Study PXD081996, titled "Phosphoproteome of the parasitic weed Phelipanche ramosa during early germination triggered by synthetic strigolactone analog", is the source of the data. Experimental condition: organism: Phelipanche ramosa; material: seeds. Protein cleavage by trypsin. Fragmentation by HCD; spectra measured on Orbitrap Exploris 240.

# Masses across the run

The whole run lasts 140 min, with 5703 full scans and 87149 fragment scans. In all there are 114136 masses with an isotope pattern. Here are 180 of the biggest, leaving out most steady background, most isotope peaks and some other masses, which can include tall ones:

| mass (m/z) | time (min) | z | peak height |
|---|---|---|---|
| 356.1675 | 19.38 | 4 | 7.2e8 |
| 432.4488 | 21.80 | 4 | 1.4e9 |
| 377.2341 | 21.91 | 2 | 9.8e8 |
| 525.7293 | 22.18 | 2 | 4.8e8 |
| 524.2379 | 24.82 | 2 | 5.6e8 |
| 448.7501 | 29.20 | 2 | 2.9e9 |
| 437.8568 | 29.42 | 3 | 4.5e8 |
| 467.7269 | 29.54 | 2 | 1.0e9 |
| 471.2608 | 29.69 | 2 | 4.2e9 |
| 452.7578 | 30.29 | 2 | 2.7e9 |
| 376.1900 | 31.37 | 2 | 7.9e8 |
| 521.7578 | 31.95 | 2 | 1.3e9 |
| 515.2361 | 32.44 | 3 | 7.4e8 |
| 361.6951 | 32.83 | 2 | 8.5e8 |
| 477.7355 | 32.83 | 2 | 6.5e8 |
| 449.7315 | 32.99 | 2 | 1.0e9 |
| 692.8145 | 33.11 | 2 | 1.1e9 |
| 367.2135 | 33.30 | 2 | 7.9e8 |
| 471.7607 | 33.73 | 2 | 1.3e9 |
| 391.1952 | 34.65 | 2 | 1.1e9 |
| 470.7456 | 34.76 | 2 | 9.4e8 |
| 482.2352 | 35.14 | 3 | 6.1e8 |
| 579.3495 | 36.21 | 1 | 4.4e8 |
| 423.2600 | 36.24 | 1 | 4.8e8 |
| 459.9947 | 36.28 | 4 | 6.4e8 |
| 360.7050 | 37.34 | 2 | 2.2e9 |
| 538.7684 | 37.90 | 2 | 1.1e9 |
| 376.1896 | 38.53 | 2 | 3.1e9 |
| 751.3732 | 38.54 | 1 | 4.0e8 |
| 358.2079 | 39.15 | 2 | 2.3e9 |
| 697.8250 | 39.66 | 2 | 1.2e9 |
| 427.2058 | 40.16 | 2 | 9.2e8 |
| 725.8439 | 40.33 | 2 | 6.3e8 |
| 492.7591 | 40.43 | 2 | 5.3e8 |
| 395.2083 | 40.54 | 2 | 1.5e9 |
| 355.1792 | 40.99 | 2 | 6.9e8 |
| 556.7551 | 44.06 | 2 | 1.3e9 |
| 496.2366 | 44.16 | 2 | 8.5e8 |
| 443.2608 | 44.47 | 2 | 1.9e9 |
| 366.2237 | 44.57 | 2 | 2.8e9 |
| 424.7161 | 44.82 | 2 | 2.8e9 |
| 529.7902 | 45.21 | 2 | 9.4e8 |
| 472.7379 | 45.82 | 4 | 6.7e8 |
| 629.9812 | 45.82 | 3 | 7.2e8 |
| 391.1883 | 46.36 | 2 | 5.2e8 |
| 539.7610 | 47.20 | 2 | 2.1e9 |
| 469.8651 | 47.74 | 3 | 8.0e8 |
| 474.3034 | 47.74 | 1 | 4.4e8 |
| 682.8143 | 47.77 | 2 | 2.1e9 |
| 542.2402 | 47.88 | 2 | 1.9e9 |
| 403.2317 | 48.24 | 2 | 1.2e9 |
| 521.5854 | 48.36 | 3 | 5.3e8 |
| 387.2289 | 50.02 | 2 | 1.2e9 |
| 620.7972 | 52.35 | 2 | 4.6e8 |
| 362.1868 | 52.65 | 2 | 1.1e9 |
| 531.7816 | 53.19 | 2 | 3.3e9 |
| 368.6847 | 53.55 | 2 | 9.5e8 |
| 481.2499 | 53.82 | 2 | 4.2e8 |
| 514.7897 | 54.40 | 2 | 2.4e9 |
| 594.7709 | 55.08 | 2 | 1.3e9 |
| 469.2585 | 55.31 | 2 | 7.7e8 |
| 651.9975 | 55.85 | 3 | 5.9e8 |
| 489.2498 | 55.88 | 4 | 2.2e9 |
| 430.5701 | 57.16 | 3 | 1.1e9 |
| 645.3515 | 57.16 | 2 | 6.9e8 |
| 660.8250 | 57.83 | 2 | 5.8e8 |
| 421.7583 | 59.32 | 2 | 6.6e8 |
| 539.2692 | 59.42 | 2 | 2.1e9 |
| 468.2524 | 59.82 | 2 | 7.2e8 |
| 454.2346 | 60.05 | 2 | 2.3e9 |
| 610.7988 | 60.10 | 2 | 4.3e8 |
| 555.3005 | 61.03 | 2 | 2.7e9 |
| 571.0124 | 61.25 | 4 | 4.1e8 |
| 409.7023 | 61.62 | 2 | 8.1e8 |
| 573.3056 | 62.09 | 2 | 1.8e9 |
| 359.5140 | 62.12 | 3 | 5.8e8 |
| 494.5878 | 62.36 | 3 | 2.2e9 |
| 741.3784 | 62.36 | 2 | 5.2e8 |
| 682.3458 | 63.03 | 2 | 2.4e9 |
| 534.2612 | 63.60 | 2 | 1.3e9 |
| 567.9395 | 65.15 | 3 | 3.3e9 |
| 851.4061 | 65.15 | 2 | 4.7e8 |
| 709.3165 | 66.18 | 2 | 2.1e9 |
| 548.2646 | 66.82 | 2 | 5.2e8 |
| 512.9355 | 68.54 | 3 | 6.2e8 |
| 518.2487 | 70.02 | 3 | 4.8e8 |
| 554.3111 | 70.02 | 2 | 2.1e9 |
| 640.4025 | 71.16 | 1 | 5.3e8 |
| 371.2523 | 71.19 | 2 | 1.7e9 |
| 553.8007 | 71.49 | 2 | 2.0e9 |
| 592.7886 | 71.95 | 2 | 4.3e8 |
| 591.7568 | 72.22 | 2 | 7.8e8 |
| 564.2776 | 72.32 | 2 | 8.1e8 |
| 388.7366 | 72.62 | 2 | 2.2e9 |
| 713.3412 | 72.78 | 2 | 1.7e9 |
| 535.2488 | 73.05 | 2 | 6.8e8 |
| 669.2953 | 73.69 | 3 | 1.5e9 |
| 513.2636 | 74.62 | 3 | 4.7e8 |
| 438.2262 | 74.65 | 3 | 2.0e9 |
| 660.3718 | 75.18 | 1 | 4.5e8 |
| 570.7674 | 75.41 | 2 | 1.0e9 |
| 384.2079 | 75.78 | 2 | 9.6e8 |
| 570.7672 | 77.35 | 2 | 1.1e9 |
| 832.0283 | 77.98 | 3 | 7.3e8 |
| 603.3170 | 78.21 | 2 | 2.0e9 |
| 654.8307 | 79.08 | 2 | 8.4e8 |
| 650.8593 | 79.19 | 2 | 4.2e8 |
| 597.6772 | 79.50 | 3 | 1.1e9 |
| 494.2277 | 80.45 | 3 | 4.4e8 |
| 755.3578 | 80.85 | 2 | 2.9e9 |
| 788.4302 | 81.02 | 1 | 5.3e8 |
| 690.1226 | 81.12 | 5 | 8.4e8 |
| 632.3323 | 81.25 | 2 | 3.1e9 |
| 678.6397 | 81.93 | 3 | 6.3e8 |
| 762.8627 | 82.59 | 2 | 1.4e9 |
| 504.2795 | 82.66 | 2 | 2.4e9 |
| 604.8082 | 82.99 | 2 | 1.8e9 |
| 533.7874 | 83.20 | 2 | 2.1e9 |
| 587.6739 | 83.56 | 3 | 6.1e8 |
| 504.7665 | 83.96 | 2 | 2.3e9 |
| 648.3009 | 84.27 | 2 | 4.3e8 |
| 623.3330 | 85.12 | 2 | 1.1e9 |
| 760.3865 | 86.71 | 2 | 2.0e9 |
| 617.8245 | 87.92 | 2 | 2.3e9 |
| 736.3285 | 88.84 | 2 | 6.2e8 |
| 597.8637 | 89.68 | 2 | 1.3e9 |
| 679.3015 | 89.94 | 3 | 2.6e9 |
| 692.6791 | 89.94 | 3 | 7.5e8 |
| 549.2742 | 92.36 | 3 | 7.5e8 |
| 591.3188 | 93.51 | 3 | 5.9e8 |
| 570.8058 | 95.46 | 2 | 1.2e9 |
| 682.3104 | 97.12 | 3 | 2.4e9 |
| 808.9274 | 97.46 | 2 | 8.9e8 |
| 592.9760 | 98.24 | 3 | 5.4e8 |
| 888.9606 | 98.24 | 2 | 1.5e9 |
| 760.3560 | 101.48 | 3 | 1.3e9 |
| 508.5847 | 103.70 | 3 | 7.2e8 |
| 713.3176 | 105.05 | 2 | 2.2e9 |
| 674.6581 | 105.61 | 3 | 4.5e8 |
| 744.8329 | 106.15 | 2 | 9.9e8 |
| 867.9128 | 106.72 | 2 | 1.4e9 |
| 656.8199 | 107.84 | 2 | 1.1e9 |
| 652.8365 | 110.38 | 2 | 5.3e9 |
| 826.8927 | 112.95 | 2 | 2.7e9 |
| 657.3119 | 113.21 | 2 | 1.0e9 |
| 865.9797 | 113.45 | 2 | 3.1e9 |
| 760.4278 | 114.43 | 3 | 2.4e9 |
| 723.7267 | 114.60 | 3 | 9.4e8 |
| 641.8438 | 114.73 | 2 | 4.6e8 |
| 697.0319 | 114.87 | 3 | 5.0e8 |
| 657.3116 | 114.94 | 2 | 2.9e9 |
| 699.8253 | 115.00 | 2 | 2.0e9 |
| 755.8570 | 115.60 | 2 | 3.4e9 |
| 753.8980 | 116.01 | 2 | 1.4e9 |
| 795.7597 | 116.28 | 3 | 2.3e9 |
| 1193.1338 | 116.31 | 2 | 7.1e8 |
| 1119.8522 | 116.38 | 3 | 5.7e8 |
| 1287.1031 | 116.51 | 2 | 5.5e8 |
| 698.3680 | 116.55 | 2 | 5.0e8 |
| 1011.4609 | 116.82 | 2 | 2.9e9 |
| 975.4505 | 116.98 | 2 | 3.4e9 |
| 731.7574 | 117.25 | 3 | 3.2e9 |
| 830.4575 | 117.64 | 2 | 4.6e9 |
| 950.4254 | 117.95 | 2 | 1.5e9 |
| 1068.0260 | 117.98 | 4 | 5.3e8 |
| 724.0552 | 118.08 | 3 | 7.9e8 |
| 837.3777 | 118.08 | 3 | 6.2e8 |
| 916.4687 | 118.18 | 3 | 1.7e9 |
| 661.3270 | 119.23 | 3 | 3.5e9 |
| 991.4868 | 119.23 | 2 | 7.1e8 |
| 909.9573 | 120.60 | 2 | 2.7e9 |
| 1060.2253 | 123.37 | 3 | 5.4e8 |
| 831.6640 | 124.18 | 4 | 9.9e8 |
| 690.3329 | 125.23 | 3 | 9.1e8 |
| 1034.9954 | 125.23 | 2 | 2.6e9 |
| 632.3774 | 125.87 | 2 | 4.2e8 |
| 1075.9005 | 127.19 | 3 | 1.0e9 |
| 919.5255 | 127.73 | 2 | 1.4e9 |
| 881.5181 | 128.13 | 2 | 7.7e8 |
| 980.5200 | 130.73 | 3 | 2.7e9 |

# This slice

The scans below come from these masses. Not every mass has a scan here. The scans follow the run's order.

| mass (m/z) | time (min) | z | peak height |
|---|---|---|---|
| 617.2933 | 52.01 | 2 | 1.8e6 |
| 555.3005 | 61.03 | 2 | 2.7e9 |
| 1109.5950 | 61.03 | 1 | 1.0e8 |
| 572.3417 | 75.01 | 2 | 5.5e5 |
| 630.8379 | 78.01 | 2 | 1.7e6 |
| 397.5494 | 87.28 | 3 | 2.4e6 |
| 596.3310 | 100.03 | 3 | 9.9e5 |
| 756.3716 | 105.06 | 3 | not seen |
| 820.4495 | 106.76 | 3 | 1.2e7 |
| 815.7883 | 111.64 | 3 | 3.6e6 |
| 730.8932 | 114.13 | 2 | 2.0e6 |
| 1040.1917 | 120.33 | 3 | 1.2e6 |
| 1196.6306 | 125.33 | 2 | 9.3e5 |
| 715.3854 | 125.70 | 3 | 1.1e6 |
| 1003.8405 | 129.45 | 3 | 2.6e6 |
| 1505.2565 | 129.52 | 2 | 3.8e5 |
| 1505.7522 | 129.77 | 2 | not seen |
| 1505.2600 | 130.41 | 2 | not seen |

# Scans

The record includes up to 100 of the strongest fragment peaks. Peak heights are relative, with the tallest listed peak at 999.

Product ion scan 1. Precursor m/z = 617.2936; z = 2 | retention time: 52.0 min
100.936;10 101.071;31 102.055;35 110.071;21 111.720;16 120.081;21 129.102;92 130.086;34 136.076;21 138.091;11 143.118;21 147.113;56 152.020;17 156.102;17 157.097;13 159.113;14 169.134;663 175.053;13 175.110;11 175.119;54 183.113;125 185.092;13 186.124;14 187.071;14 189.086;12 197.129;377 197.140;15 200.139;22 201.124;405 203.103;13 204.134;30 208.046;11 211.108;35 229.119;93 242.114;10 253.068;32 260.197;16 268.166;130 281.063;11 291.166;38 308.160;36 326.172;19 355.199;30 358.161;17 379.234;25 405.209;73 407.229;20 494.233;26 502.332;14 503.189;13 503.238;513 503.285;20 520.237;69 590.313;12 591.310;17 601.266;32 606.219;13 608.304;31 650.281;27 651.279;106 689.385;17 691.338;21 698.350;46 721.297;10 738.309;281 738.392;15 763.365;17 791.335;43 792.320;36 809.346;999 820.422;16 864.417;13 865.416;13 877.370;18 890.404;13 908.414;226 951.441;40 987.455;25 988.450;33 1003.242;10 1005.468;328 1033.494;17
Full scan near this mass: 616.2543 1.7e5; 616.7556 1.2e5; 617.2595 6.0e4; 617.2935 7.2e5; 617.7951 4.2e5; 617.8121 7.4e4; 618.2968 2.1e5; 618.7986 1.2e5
Assignments: y1 (147.113); y2 (204.134); y3 (291.166); y4 (405.209); y5 (520.237); y6 (651.279); y7 (738.309); y8 (809.346); y9 (908.414); y10 (1005.468); y10(2+) (503.238); b2 (229.119); b3 (326.172); y1-H2O (129.102); y1-NH3 (130.086); y2-H2O (186.124); y8-H2O (791.335); y8-NH3 (792.320); y9-H2O (890.404); y10-H2O (987.455); y10-NH3 (988.450); y10-H2O(2+) (494.233); b2-H2O (211.108); b3-H2O (308.160); b4-H2O (407.229); a1 (102.055); a2 (201.124); int. VP-CO (169.134); int. VP (197.129); int. PVA (268.166); int. PVAS (355.199); int. PVASMD (601.266)
What it could be: {"EVPVASMDNSGK": 0.99}

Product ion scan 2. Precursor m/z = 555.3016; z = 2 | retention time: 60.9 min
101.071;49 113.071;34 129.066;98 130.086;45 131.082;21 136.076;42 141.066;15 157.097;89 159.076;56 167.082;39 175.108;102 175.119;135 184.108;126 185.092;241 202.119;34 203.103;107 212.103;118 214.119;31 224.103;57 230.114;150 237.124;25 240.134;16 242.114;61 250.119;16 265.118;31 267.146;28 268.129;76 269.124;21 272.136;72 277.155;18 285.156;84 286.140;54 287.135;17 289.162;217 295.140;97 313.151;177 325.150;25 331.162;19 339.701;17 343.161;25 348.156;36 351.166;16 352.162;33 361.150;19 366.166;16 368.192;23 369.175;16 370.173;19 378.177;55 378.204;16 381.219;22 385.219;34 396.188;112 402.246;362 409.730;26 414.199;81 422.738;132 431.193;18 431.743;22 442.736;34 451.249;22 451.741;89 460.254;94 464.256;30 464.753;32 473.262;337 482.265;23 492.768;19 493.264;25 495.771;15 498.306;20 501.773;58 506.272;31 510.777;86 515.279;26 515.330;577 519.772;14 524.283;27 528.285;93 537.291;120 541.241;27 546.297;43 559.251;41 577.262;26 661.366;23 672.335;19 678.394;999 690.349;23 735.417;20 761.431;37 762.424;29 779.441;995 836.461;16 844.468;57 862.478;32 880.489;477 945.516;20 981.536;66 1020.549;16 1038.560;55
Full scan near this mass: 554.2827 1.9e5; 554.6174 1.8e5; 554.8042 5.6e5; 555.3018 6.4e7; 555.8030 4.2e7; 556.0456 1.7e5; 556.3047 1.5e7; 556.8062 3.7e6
Assignments: y1 (175.119); y6 (678.394); y6(2+) (339.701); y7 (779.441); y8 (880.489); y9 (981.536); b2 (230.114); b3 (331.162); y6-NH3 (661.366); y7-H2O (761.431); y7-H2O(2+) (381.219); y8-H2O (862.478); y8-H2O(2+) (431.743); y9-H2O(2+) (482.265); b2-H2O (212.103); b3-H2O (313.151); b4-H2O (414.199); a1 (101.071); a2 (202.119); p-H2O(2+) (546.297); int. TT-CO (175.108); int. TT-H2O (185.092); int. TT (203.103)
What it could be: {"QTTTVSLGFR": 0.95}

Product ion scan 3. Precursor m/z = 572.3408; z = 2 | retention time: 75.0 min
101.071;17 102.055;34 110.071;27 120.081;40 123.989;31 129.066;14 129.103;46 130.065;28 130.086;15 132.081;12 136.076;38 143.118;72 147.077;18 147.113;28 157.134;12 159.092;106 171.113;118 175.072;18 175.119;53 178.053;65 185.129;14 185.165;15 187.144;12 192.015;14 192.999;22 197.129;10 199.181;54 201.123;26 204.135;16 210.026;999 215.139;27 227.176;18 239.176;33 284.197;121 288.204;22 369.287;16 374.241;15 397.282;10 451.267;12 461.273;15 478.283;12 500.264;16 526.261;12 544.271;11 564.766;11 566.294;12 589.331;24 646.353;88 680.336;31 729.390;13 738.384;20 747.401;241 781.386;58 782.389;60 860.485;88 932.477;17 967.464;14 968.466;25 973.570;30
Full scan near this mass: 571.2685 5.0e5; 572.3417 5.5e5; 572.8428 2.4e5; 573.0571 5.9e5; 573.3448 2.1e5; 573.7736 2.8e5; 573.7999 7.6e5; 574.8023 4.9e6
Assignments: y1 (147.113); y2 (204.135); y4 (374.241); y5 (461.273); y7 (589.331); y8 (646.353); y9 (747.401); y10 (860.485); y11 (973.570); b2 (171.113); b3 (284.197); b4 (397.282); y1-H2O (129.103); y1-NH3 (130.086); y9-H2O (729.390); y11-H2O(2+) (478.283); a2 (143.118); a4 (369.287)
What it could be: {"VALITGGASGIGK": 0.35, "VALITGGASGLGK": 0.30, "VAIITGGASGIGK": 0.30}
The I/L forms fit the peaks equally well.

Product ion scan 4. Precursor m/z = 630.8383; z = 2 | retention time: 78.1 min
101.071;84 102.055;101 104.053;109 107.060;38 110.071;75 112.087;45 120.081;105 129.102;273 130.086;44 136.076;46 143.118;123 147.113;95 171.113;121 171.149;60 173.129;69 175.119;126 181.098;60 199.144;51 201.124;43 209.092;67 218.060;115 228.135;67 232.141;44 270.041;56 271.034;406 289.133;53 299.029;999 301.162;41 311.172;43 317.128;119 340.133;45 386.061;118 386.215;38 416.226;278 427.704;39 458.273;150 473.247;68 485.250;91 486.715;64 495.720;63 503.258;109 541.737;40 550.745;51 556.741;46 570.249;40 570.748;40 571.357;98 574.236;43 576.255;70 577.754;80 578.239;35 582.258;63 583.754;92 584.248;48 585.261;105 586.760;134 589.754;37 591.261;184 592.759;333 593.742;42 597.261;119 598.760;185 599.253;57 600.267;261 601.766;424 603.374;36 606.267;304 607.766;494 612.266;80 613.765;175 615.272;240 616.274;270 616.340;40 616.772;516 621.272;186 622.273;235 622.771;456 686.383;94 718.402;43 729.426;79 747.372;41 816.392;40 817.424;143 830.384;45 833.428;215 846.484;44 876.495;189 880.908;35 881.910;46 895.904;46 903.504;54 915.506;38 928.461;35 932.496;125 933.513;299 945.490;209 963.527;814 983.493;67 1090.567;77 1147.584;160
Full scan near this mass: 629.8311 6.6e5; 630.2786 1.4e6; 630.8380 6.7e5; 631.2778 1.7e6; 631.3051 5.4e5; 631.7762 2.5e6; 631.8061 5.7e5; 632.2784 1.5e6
Assignments: y1 (147.113); y5 (603.374); y6 (718.402); y7 (833.428); y8 (932.496); y10 (1090.567); y11 (1147.584); b2 (171.113); b3 (228.135); y1-H2O (129.102); y1-NH3 (130.086); y7-NH3 (816.392); b4-H2O (311.172); a2 (143.118)
What it could be: {"LGGTVDDTE[+14.0157]LVK": 0.30, "LGGTVDD[+14.0157]TELVK": 0.05}
Too few site-determining ions to place the modification firmly.

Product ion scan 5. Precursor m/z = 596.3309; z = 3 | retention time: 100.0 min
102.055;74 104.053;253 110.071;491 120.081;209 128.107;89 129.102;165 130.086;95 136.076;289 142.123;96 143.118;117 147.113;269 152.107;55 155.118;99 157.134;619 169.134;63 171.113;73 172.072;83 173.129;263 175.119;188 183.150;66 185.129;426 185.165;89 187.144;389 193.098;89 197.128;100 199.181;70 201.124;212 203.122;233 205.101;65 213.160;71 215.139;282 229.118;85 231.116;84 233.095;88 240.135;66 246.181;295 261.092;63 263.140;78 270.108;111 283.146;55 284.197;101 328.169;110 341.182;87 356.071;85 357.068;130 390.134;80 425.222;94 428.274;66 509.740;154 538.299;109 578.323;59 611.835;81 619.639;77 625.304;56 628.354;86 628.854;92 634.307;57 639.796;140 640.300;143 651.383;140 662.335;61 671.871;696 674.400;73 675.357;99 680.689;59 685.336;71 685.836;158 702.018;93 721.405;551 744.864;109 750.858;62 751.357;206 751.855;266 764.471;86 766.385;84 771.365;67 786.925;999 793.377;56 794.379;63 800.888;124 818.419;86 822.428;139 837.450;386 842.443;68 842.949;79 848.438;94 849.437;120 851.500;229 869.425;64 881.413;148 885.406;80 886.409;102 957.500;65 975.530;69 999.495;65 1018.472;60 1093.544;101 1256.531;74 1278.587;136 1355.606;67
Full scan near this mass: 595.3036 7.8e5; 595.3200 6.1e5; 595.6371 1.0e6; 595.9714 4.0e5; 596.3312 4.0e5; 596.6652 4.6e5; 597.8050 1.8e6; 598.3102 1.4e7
Assignments: y1 (175.119); y3 (428.274); y10(2+) (628.354); y11(2+) (671.871); y12(2+) (721.405); y13(2+) (786.925); y14(2+) (837.450); b2 (215.139); b2-H2O (197.128); b3-H2O (328.169); a2 (187.144); E immonium (102.055); M immonium (104.053); y10(2+) 13C (628.854)
What it could be: {"LTMVSTEEIILERPR": 0.50, "LTMVSTEEILLERPR": 0.50}
The I/L forms fit the peaks equally well.

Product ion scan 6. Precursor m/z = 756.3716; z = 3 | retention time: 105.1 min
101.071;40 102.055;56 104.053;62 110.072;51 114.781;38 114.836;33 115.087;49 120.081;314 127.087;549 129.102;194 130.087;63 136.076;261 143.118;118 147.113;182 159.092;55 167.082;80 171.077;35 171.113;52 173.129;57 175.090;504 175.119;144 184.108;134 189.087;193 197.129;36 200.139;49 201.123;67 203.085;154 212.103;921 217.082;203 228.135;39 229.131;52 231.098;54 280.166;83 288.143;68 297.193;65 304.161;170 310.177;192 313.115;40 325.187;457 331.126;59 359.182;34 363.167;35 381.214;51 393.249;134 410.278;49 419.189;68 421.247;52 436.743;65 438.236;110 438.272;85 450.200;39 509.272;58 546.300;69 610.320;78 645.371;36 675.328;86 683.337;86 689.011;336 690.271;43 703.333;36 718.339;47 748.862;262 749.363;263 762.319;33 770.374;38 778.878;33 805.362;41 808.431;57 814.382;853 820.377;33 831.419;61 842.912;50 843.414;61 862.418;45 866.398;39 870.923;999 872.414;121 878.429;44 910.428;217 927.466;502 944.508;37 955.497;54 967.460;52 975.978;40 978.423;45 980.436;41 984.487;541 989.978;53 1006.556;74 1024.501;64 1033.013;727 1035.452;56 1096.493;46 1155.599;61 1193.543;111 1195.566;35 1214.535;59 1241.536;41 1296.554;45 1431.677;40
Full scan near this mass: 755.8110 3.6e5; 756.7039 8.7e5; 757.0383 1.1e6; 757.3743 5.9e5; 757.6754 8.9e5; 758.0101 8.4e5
Assignments: y1 (147.113); y2 (310.177); y3 (381.214); y4 (438.236); y5 (509.272); y6 (610.320); y9 (910.428); y11 (1096.493); y12 (1193.543); y13(2+) (675.328); y14(2+) (748.862); y15(2+) (814.382); y16(2+) (870.923); y17(2+) (927.466); y18(2+) (984.487); y19(2+) (1033.013); y19(3+) (689.011); b2 (203.085); y1-H2O (129.102); y1-NH3 (130.087); y16-NH3(2+) (862.418); y18-NH3(2+) (975.978); y19-NH3(2+) (1024.501); a2 (175.090); int. PN-CO (184.108); int. NI-CO (200.139); int. PN (212.103); int. NI (228.135); int. ET (231.098); int. PNI (325.187); int. AGAY (363.167); int. PNIL (438.272); E immonium (102.055); M immonium (104.053); F immonium (120.081); Y immonium (136.076); y14(2+) 13C (749.363)
What it could be: {"AMPNILMFRPADGNETAGAYK": 0.99}

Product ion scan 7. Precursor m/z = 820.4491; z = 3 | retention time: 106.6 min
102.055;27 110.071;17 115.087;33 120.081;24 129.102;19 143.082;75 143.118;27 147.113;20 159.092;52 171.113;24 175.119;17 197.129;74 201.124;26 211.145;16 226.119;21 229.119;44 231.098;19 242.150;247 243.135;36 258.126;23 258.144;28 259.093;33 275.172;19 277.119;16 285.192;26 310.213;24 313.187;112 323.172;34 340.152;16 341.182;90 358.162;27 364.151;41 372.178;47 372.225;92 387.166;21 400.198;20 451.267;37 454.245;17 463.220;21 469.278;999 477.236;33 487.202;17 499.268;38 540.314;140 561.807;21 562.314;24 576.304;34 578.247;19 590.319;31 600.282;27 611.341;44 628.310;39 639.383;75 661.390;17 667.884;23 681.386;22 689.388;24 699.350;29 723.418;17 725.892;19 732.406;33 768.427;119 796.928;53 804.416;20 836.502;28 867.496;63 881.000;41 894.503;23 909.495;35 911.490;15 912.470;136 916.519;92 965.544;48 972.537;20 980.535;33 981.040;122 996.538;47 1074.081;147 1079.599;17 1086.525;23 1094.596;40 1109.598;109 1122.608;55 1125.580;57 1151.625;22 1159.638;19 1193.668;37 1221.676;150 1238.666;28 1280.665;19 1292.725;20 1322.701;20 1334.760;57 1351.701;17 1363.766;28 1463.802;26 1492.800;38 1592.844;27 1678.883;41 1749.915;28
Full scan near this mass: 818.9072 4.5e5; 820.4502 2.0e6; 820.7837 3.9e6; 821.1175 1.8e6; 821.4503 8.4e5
Assignments: none
What it could be: no reliable match

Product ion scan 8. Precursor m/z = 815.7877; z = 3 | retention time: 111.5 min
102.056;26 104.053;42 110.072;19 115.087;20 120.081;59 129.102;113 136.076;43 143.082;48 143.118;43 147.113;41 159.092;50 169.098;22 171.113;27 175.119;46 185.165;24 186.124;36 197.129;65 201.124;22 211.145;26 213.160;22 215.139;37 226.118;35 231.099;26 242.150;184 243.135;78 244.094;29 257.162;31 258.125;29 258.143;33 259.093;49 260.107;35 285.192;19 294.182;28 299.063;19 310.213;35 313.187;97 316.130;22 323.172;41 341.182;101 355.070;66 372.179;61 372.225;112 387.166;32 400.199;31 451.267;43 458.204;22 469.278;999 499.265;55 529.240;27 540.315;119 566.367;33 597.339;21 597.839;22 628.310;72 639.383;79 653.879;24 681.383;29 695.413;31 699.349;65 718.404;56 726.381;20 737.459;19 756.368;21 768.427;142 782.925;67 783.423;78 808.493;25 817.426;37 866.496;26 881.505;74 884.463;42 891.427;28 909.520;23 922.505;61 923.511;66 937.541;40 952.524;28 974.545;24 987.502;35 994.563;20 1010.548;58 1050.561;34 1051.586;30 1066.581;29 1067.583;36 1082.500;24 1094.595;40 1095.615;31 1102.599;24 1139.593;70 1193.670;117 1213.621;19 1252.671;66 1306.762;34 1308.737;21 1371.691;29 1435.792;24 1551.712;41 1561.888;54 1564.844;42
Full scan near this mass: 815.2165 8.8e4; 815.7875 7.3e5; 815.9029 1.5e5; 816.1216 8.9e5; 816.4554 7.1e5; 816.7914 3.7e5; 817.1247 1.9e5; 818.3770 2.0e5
Assignments: y1 (147.113); y3 (372.225); y4 (469.278); y5 (540.315); y6 (639.383); y8 (881.505); y9 (1010.548); y10 (1139.593); y11 (1252.671); y14 (1561.888); y17(2+) (909.520); y20(2+) (1102.599); y21(3+) (768.427); b2 (143.082); b3 (242.150); b4 (313.187); b5 (499.265); b6 (628.310); b7 (699.349); b8 (756.368); b9 (884.463); b11 (1094.595); b12 (1193.670); b12(2+) (597.339); b13 (1306.762); b13(2+) (653.879); b14 (1435.792); b14(2+) (718.404); b15 (1564.844); b15(2+) (782.925); y1-H2O (129.102); y2-H2O (257.162); y2-NH3 (258.143); y4-H2O (451.267); a2 (115.087); a4 (285.192); int. AV-CO (143.118); int. AP (169.098); int. AV (171.113); int. LV-CO (185.165); int. GK (186.124); int. PL (211.145); int. LV (213.160); int. IE-CO (215.139); int. PQ (226.118); int. EE-CO (231.099); int. IE (243.135); int. AW (258.125); int. EE (259.093); int. PLV (310.213); int. WE (316.130); int. PPQ (323.172); int. IEE (372.179); int. AWE (387.166); int. AWEA (458.204); int. PLVIEE (681.383); E immonium (102.056); W immonium (159.092); b12(2+) 13C (597.839); b15(2+) 13C (783.423)
What it could be: {"AAVAWEAGKPLVIEEVE[+14.0157]VAPPQK": 0.20, "AAVAWEAGKPLVIEE[+14.0157]VEVAPPQK": 0.05}
Too few site-determining ions to place the modification firmly.

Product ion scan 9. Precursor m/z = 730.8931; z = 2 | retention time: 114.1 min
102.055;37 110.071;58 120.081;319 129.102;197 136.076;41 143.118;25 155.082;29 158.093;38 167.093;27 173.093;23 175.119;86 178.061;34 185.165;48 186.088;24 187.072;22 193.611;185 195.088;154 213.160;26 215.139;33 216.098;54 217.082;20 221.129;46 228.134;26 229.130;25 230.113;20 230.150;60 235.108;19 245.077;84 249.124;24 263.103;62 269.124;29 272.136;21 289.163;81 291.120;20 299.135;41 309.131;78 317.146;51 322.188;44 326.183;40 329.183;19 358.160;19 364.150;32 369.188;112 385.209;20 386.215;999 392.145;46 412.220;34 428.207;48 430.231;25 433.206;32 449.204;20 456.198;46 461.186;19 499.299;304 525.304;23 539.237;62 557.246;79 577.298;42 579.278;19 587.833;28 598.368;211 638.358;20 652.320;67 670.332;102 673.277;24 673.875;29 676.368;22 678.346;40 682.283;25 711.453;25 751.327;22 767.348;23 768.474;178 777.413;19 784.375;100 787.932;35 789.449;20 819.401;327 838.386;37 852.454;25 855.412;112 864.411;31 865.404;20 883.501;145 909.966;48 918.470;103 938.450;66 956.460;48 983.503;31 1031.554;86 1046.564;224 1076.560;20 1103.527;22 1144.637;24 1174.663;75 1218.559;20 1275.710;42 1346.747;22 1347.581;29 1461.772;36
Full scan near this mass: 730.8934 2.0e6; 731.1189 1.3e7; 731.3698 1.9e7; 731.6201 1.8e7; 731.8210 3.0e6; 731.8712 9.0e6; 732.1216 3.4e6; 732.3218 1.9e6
Assignments: y1 (175.119); y2 (322.188); y7 (819.401); y8 (918.470); y9 (1031.554); y10 (1144.637); b2 (216.098); b3 (317.146); b4 (430.231); y1-NH3 (158.093); b3-H2O (299.135); b4-H2O (412.220); b5-H2O (525.304); F immonium (120.081)
What it could be: {"TNTLLVPLGDDFR": 0.99}

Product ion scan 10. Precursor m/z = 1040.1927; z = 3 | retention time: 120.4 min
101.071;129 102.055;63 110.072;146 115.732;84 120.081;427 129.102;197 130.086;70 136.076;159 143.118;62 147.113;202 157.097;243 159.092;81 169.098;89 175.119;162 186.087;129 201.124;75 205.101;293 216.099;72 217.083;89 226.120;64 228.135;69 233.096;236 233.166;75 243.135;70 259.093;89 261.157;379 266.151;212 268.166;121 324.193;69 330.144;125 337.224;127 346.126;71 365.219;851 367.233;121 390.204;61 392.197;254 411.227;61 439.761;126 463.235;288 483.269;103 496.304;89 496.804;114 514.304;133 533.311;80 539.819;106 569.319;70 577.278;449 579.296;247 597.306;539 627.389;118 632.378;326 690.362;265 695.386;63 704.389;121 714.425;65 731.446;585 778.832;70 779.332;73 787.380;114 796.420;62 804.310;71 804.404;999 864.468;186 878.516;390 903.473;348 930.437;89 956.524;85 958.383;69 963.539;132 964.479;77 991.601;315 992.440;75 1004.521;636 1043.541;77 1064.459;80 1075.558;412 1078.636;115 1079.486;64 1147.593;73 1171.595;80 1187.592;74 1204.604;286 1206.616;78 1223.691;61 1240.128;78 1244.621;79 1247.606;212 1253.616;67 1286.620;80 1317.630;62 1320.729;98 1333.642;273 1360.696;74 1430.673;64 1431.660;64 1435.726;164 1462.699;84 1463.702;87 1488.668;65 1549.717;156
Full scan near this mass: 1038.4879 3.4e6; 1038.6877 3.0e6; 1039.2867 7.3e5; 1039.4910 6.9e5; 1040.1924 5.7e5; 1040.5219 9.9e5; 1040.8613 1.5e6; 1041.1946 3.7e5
Assignments: y1 (147.113); y2 (261.157); y3 (392.197); y4 (463.235); y5 (577.278); y6 (690.362); y7 (804.404); y8 (903.473); y9 (1004.521); y10 (1075.558); y11 (1204.604); y12 (1333.642); y13 (1462.699); y14 (1549.717); b2 (233.096); b6 (597.306); y1-H2O (129.102); y1-NH3 (130.086); y7-NH3 (787.380); b6-H2O (579.296); a2 (205.101); int. PA (169.098); int. GQ (186.087); int. LS (201.124); int. QS (216.099); int. SE (217.083); int. NL (228.135); int. EE (259.093); int. PPA (266.151); int. PAV (268.166); int. SGGQ (330.144); int. SEE (346.126); int. PPAV (365.219); Q immonium (101.071); E immonium (102.055); F immonium (120.081); y13 13C (1463.702)
What it could be: {"TMPPAVP[+15.9949]AVVFLSGGQSEEEATVNLNAMNK as its M+1 isotope": 0.90}

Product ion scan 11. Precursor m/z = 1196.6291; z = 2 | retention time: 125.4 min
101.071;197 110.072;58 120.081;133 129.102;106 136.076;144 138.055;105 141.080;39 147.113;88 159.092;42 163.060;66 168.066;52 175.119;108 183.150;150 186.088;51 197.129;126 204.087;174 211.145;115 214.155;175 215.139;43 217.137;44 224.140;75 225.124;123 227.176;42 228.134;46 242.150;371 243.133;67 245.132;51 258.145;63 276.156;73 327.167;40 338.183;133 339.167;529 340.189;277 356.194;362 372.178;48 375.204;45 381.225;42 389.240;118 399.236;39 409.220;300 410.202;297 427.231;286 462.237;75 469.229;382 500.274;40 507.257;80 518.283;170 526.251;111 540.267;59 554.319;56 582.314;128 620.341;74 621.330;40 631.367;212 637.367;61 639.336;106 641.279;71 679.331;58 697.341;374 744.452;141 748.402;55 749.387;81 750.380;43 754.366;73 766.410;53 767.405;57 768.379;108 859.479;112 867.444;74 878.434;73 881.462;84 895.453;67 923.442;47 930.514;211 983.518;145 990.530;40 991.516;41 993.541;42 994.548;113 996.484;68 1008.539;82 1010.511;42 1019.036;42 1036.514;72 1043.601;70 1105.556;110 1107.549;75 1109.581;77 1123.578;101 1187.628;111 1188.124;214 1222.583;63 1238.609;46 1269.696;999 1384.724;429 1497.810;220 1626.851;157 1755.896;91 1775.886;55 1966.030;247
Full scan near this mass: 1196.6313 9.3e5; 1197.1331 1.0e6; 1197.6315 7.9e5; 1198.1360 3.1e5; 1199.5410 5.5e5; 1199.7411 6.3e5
Assignments: y1 (147.113); y2 (276.156); y3 (389.240); y4 (518.283); y5 (631.367); y6 (744.452); y7 (859.479); y8 (930.514); y9 (1043.601); y11 (1269.696); y12 (1384.724); y13 (1497.810); y14 (1626.851); y15 (1755.896); y17 (1966.030); y17(2+) (983.518); y18(2+) (1019.036); b2 (242.150); b3 (356.194); b4 (427.231); b6 (637.367); b7 (766.410); b8 (895.453); b9 (1008.539); y1-H2O (129.102); y2-H2O (258.145); y4-H2O (500.274); b2-H2O (224.140); b2-NH3 (225.124); b3-H2O (338.183); b3-NH3 (339.167); b4-H2O (409.220); b4-NH3 (410.202); b5-NH3 (507.257); b6-NH3 (620.341); b7-H2O (748.402); b7-NH3 (749.387); b9-H2O (990.530); b9-NH3 (991.516); b10-H2O (1105.556); a1 (101.071); a2 (214.155); a4 (399.236); p-H2O(2+) (1187.628); p-NH3(2+) (1188.124); int. PL-CO (183.150); int. NA (186.088); int. PL (211.145); int. LE-CO (215.139); int. II (227.176); int. LN (228.134); int. LE (243.133); int. PLE (340.189); int. LEE (372.178); int. PLEE (469.229); int. PEIAD (526.251); int. PLEEI (582.314); int. PEIADI (639.336); int. PLEEID (697.341)
What it could be: {"QLNAPLEEIDPEIADIIELEK": 0.99}

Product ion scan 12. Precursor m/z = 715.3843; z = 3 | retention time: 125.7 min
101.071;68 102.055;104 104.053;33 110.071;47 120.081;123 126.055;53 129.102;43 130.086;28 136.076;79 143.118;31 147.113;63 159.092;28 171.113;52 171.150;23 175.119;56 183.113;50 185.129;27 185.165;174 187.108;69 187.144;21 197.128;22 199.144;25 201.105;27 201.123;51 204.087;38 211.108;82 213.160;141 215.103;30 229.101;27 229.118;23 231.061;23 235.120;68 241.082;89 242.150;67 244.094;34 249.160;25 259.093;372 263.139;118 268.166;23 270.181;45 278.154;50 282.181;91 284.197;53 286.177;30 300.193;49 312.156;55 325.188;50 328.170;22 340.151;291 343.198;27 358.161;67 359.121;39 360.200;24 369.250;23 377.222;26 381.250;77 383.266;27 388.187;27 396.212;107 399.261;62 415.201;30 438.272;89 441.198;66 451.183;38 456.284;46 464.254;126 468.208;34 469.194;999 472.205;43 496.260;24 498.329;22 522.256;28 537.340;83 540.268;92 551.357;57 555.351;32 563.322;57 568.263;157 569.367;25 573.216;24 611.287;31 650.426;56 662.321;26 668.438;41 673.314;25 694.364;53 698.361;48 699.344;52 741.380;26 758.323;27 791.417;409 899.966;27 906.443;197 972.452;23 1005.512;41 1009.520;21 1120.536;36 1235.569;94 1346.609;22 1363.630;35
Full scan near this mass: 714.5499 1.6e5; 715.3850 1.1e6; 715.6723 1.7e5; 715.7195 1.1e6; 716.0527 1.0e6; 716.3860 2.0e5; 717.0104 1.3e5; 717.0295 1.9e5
Assignments: y1 (147.113); y2 (278.154); y3 (377.222); y4 (464.254); y5 (563.322); y6 (694.364); y7 (791.417); y7(2+) (396.212); y8 (906.443); y9 (1005.512); y10 (1120.536); y11 (1235.569); y12 (1363.630); b2 (213.160); b3 (300.193); b4 (399.261); b5 (498.329); b6 (555.351); b7 (668.438); y1-H2O (129.102); y1-NH3 (130.086); y3-NH3 (360.200); y12-NH3 (1346.609); y12-H2O(2+) (673.314); b3-H2O (282.181); b4-H2O (381.250); b6-H2O (537.340); b7-H2O (650.426); a2 (185.165); int. SVV-H2O (268.166); int. VGL (270.181); int. GLL (284.197); int. SVV (286.177); int. VDP (312.156); int. PMV (328.170); int. SVVG (343.198); int. QDD (359.121); int. VVGL (369.250); int. VGLL (383.266); int. PMVS (415.201); int. LQDD (472.205); Q immonium (101.071); M immonium (104.053)
What it could be: {"VLSVVGLLQDDVDPMVSVMK": 0.99}

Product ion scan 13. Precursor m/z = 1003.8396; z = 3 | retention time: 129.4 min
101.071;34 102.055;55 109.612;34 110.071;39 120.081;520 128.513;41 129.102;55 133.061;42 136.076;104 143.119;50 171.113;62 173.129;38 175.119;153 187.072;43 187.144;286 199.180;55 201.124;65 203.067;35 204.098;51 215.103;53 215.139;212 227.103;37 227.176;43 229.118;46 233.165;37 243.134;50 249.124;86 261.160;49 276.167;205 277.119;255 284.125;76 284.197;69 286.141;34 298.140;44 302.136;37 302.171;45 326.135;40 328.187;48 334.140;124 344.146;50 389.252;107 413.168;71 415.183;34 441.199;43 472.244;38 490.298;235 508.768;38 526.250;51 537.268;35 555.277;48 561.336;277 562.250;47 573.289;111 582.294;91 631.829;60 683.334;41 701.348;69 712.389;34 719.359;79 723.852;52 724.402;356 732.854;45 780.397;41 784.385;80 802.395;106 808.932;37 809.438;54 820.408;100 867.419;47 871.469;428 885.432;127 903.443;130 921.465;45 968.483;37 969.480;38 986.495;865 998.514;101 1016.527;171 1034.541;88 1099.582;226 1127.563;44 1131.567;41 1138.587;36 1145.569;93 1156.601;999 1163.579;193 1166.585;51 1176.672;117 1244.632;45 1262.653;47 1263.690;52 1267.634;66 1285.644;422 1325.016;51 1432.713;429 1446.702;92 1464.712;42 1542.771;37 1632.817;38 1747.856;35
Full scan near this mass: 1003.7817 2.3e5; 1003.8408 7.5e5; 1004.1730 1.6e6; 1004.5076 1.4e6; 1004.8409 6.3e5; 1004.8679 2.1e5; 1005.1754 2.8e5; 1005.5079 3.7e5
Assignments: y1 (175.119); y2 (276.167); y3 (389.252); y4 (490.298); y5 (561.336); y6 (724.402); y7 (871.469); y8 (986.495); y9 (1099.582); y10 (1156.601); y11 (1285.644); y12 (1432.713); y14 (1632.817); y15 (1747.856); b2 (215.139); b3 (302.171); b7 (719.359); b8 (820.408); b10 (1034.541); b11 (1163.579); b12 (1262.653); b14 (1464.712); y8-H2O (968.483); y10-H2O (1138.587); y11-H2O (1267.634); b5-H2O (472.244); b6-H2O (573.289); b7-H2O (701.348); b8-H2O (802.395); b9-H2O (903.443); b10-H2O (1016.527); b11-H2O (1145.569); b12-H2O (1244.632); b14-H2O (1446.702); a2 (187.144); int. GI-CO (143.119); int. GI (171.113); int. LS-CO (173.129); int. EG (187.072); int. LS (201.124); int. DS (203.067); int. VD (215.103); int. EV (229.118); int. LF-CO (233.165); int. IE (243.134); int. FE-CO (249.124); int. LF (261.160); int. FE (277.119); int. VDS-H2O (284.125); int. GID (286.141); int. VDS (302.136); int. EVD-H2O (326.135); int. FEG (334.140); int. EVD (344.146); int. EGID (415.183); Q immonium (101.071); E immonium (102.055); F immonium (120.081); Y immonium (136.076); y8-H2O 13C (969.480)
What it could be: {"TLSSTTQTTIEVDSLFEGIDFYATITR": 0.99}

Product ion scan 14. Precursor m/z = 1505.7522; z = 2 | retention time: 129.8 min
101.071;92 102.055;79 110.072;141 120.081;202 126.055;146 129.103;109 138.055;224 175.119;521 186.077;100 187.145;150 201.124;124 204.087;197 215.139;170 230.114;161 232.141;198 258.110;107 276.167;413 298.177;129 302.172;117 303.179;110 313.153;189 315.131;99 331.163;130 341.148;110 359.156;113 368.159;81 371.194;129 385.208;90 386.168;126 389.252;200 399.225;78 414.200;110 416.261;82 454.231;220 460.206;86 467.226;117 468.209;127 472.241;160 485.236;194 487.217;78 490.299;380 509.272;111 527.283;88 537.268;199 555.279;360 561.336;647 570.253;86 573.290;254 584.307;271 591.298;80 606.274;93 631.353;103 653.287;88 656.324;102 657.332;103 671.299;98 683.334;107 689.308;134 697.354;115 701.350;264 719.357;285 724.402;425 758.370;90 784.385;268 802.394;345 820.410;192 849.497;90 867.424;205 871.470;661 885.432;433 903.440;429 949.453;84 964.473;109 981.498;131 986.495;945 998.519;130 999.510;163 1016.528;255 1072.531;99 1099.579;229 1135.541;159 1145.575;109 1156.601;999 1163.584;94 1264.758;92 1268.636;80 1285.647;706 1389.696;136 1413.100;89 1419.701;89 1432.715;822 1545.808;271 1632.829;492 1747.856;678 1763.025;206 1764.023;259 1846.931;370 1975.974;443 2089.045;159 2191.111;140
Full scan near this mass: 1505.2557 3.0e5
Assignments: y1 (175.119); y2 (276.167); y3 (389.252); y4 (490.299); y5 (561.336); y6 (724.402); y7 (871.470); y8 (986.495); y9 (1099.579); y10 (1156.601); y11 (1285.647); y12 (1432.715); y13 (1545.808); y14 (1632.829); y15 (1747.856); y16 (1846.931); y17 (1975.974); y18 (2089.045); b2 (215.139); b3 (302.172); b6 (591.298); b7 (719.357); b8 (820.410); b11 (1163.584); b4-H2O (371.194); b5-H2O (472.241); b6-H2O (573.290); b7-H2O (701.350); b8-H2O (802.394); b9-H2O (903.440); b10-H2O (1016.528); b11-H2O (1145.575); a2 (187.145); int. LS (201.124); int. TQ (230.114); int. TTQ-H2O (313.153); int. TTQ (331.163); Q immonium (101.071); E immonium (102.055); F immonium (120.081)
What it could be: {"TLSSTTQTTIEVDSLFEGIDFYATITR as its M+1 isotope": 0.99}

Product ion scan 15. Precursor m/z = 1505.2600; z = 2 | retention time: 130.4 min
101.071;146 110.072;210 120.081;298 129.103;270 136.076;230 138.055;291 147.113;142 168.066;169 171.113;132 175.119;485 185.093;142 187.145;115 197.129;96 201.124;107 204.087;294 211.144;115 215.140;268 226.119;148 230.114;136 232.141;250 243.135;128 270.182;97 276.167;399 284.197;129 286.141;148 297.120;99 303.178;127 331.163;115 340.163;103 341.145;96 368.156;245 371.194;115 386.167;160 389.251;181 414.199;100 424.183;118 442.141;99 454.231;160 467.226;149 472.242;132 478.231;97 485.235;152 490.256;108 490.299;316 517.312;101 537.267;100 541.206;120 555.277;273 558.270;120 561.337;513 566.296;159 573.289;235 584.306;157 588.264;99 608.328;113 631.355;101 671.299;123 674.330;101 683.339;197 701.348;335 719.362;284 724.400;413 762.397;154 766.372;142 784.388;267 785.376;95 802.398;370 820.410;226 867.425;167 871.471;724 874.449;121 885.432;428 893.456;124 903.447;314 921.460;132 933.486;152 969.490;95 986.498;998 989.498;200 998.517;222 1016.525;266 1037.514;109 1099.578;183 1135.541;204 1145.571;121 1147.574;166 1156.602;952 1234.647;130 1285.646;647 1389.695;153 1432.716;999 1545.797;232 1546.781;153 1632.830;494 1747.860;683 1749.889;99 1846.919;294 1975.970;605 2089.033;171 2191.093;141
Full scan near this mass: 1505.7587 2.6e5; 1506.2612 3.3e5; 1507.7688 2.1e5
Same neutral mass as scan 13, in a different charge state. Shared peaks include scan 13's y7, y8, y9, y10, y11, y12, y14 and y15.
Assignments: y1 (175.119); y2 (276.167); y3 (389.251); y4 (490.299); y5 (561.337); y6 (724.400); y7 (871.471); y8 (986.498); y9 (1099.578); y10 (1156.602); y11 (1285.646); y12 (1432.716); y13 (1545.797); y14 (1632.830); y15 (1747.860); y16 (1846.919); y17 (1975.970); b2 (215.140); b5 (490.256); b7 (719.362); b8 (820.410); b9 (921.460); b2-H2O (197.129); b4-H2O (371.194); b5-H2O (472.242); b6-H2O (573.289); b7-H2O (701.348); b8-H2O (802.398); b9-H2O (903.447); b10-H2O (1016.525); b11-H2O (1145.571); a2 (187.145); a9 (893.456); int. GI (171.113); int. LS (201.124); int. TQ (230.114); int. IE (243.135); int. GID (286.141); int. TTQ (331.163); Q immonium (101.071); F immonium (120.081); Y immonium (136.076)
What it could be: {"TLSSTTQTTIEVDSLFEGIDFYATITR": 0.99}

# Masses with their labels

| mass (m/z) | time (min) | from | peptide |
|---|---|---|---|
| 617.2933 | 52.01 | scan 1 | EVPVASMDNSGK |
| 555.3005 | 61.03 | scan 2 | QTTTVSLGFR |
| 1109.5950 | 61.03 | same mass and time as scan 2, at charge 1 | QTTTVSLGFR |
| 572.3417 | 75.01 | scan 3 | VALITGGASGIGK (I or L uncertain) |
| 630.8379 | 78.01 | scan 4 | LGGTVDDTE[+14.0157]LVK (only a guess) |
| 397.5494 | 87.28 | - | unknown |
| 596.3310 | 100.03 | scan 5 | LTMVSTEEIILERPR (I or L uncertain) |
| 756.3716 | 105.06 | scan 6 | AMPNILMFRPADGNETAGAYK |
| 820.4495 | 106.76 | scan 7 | unknown |
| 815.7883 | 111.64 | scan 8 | AAVAWEAGKPLVIEEVE[+14.0157]VAPPQK (only a guess) |
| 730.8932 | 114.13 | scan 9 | TNTLLVPLGDDFR |
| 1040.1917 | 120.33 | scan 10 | TMPPAVP[+15.9949]AVVFLSGGQSEEEATVNLNAMNK as its M+1 isotope |
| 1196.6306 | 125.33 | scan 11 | QLNAPLEEIDPEIADIIELEK |
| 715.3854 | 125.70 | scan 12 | VLSVVGLLQDDVDPMVSVMK |
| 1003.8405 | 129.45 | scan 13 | TLSSTTQTTIEVDSLFEGIDFYATITR |
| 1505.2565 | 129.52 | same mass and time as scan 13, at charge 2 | TLSSTTQTTIEVDSLFEGIDFYATITR |
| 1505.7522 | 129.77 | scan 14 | TLSSTTQTTIEVDSLFEGIDFYATITR as its M+1 isotope |
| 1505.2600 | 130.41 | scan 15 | TLSSTTQTTIEVDSLFEGIDFYATITR |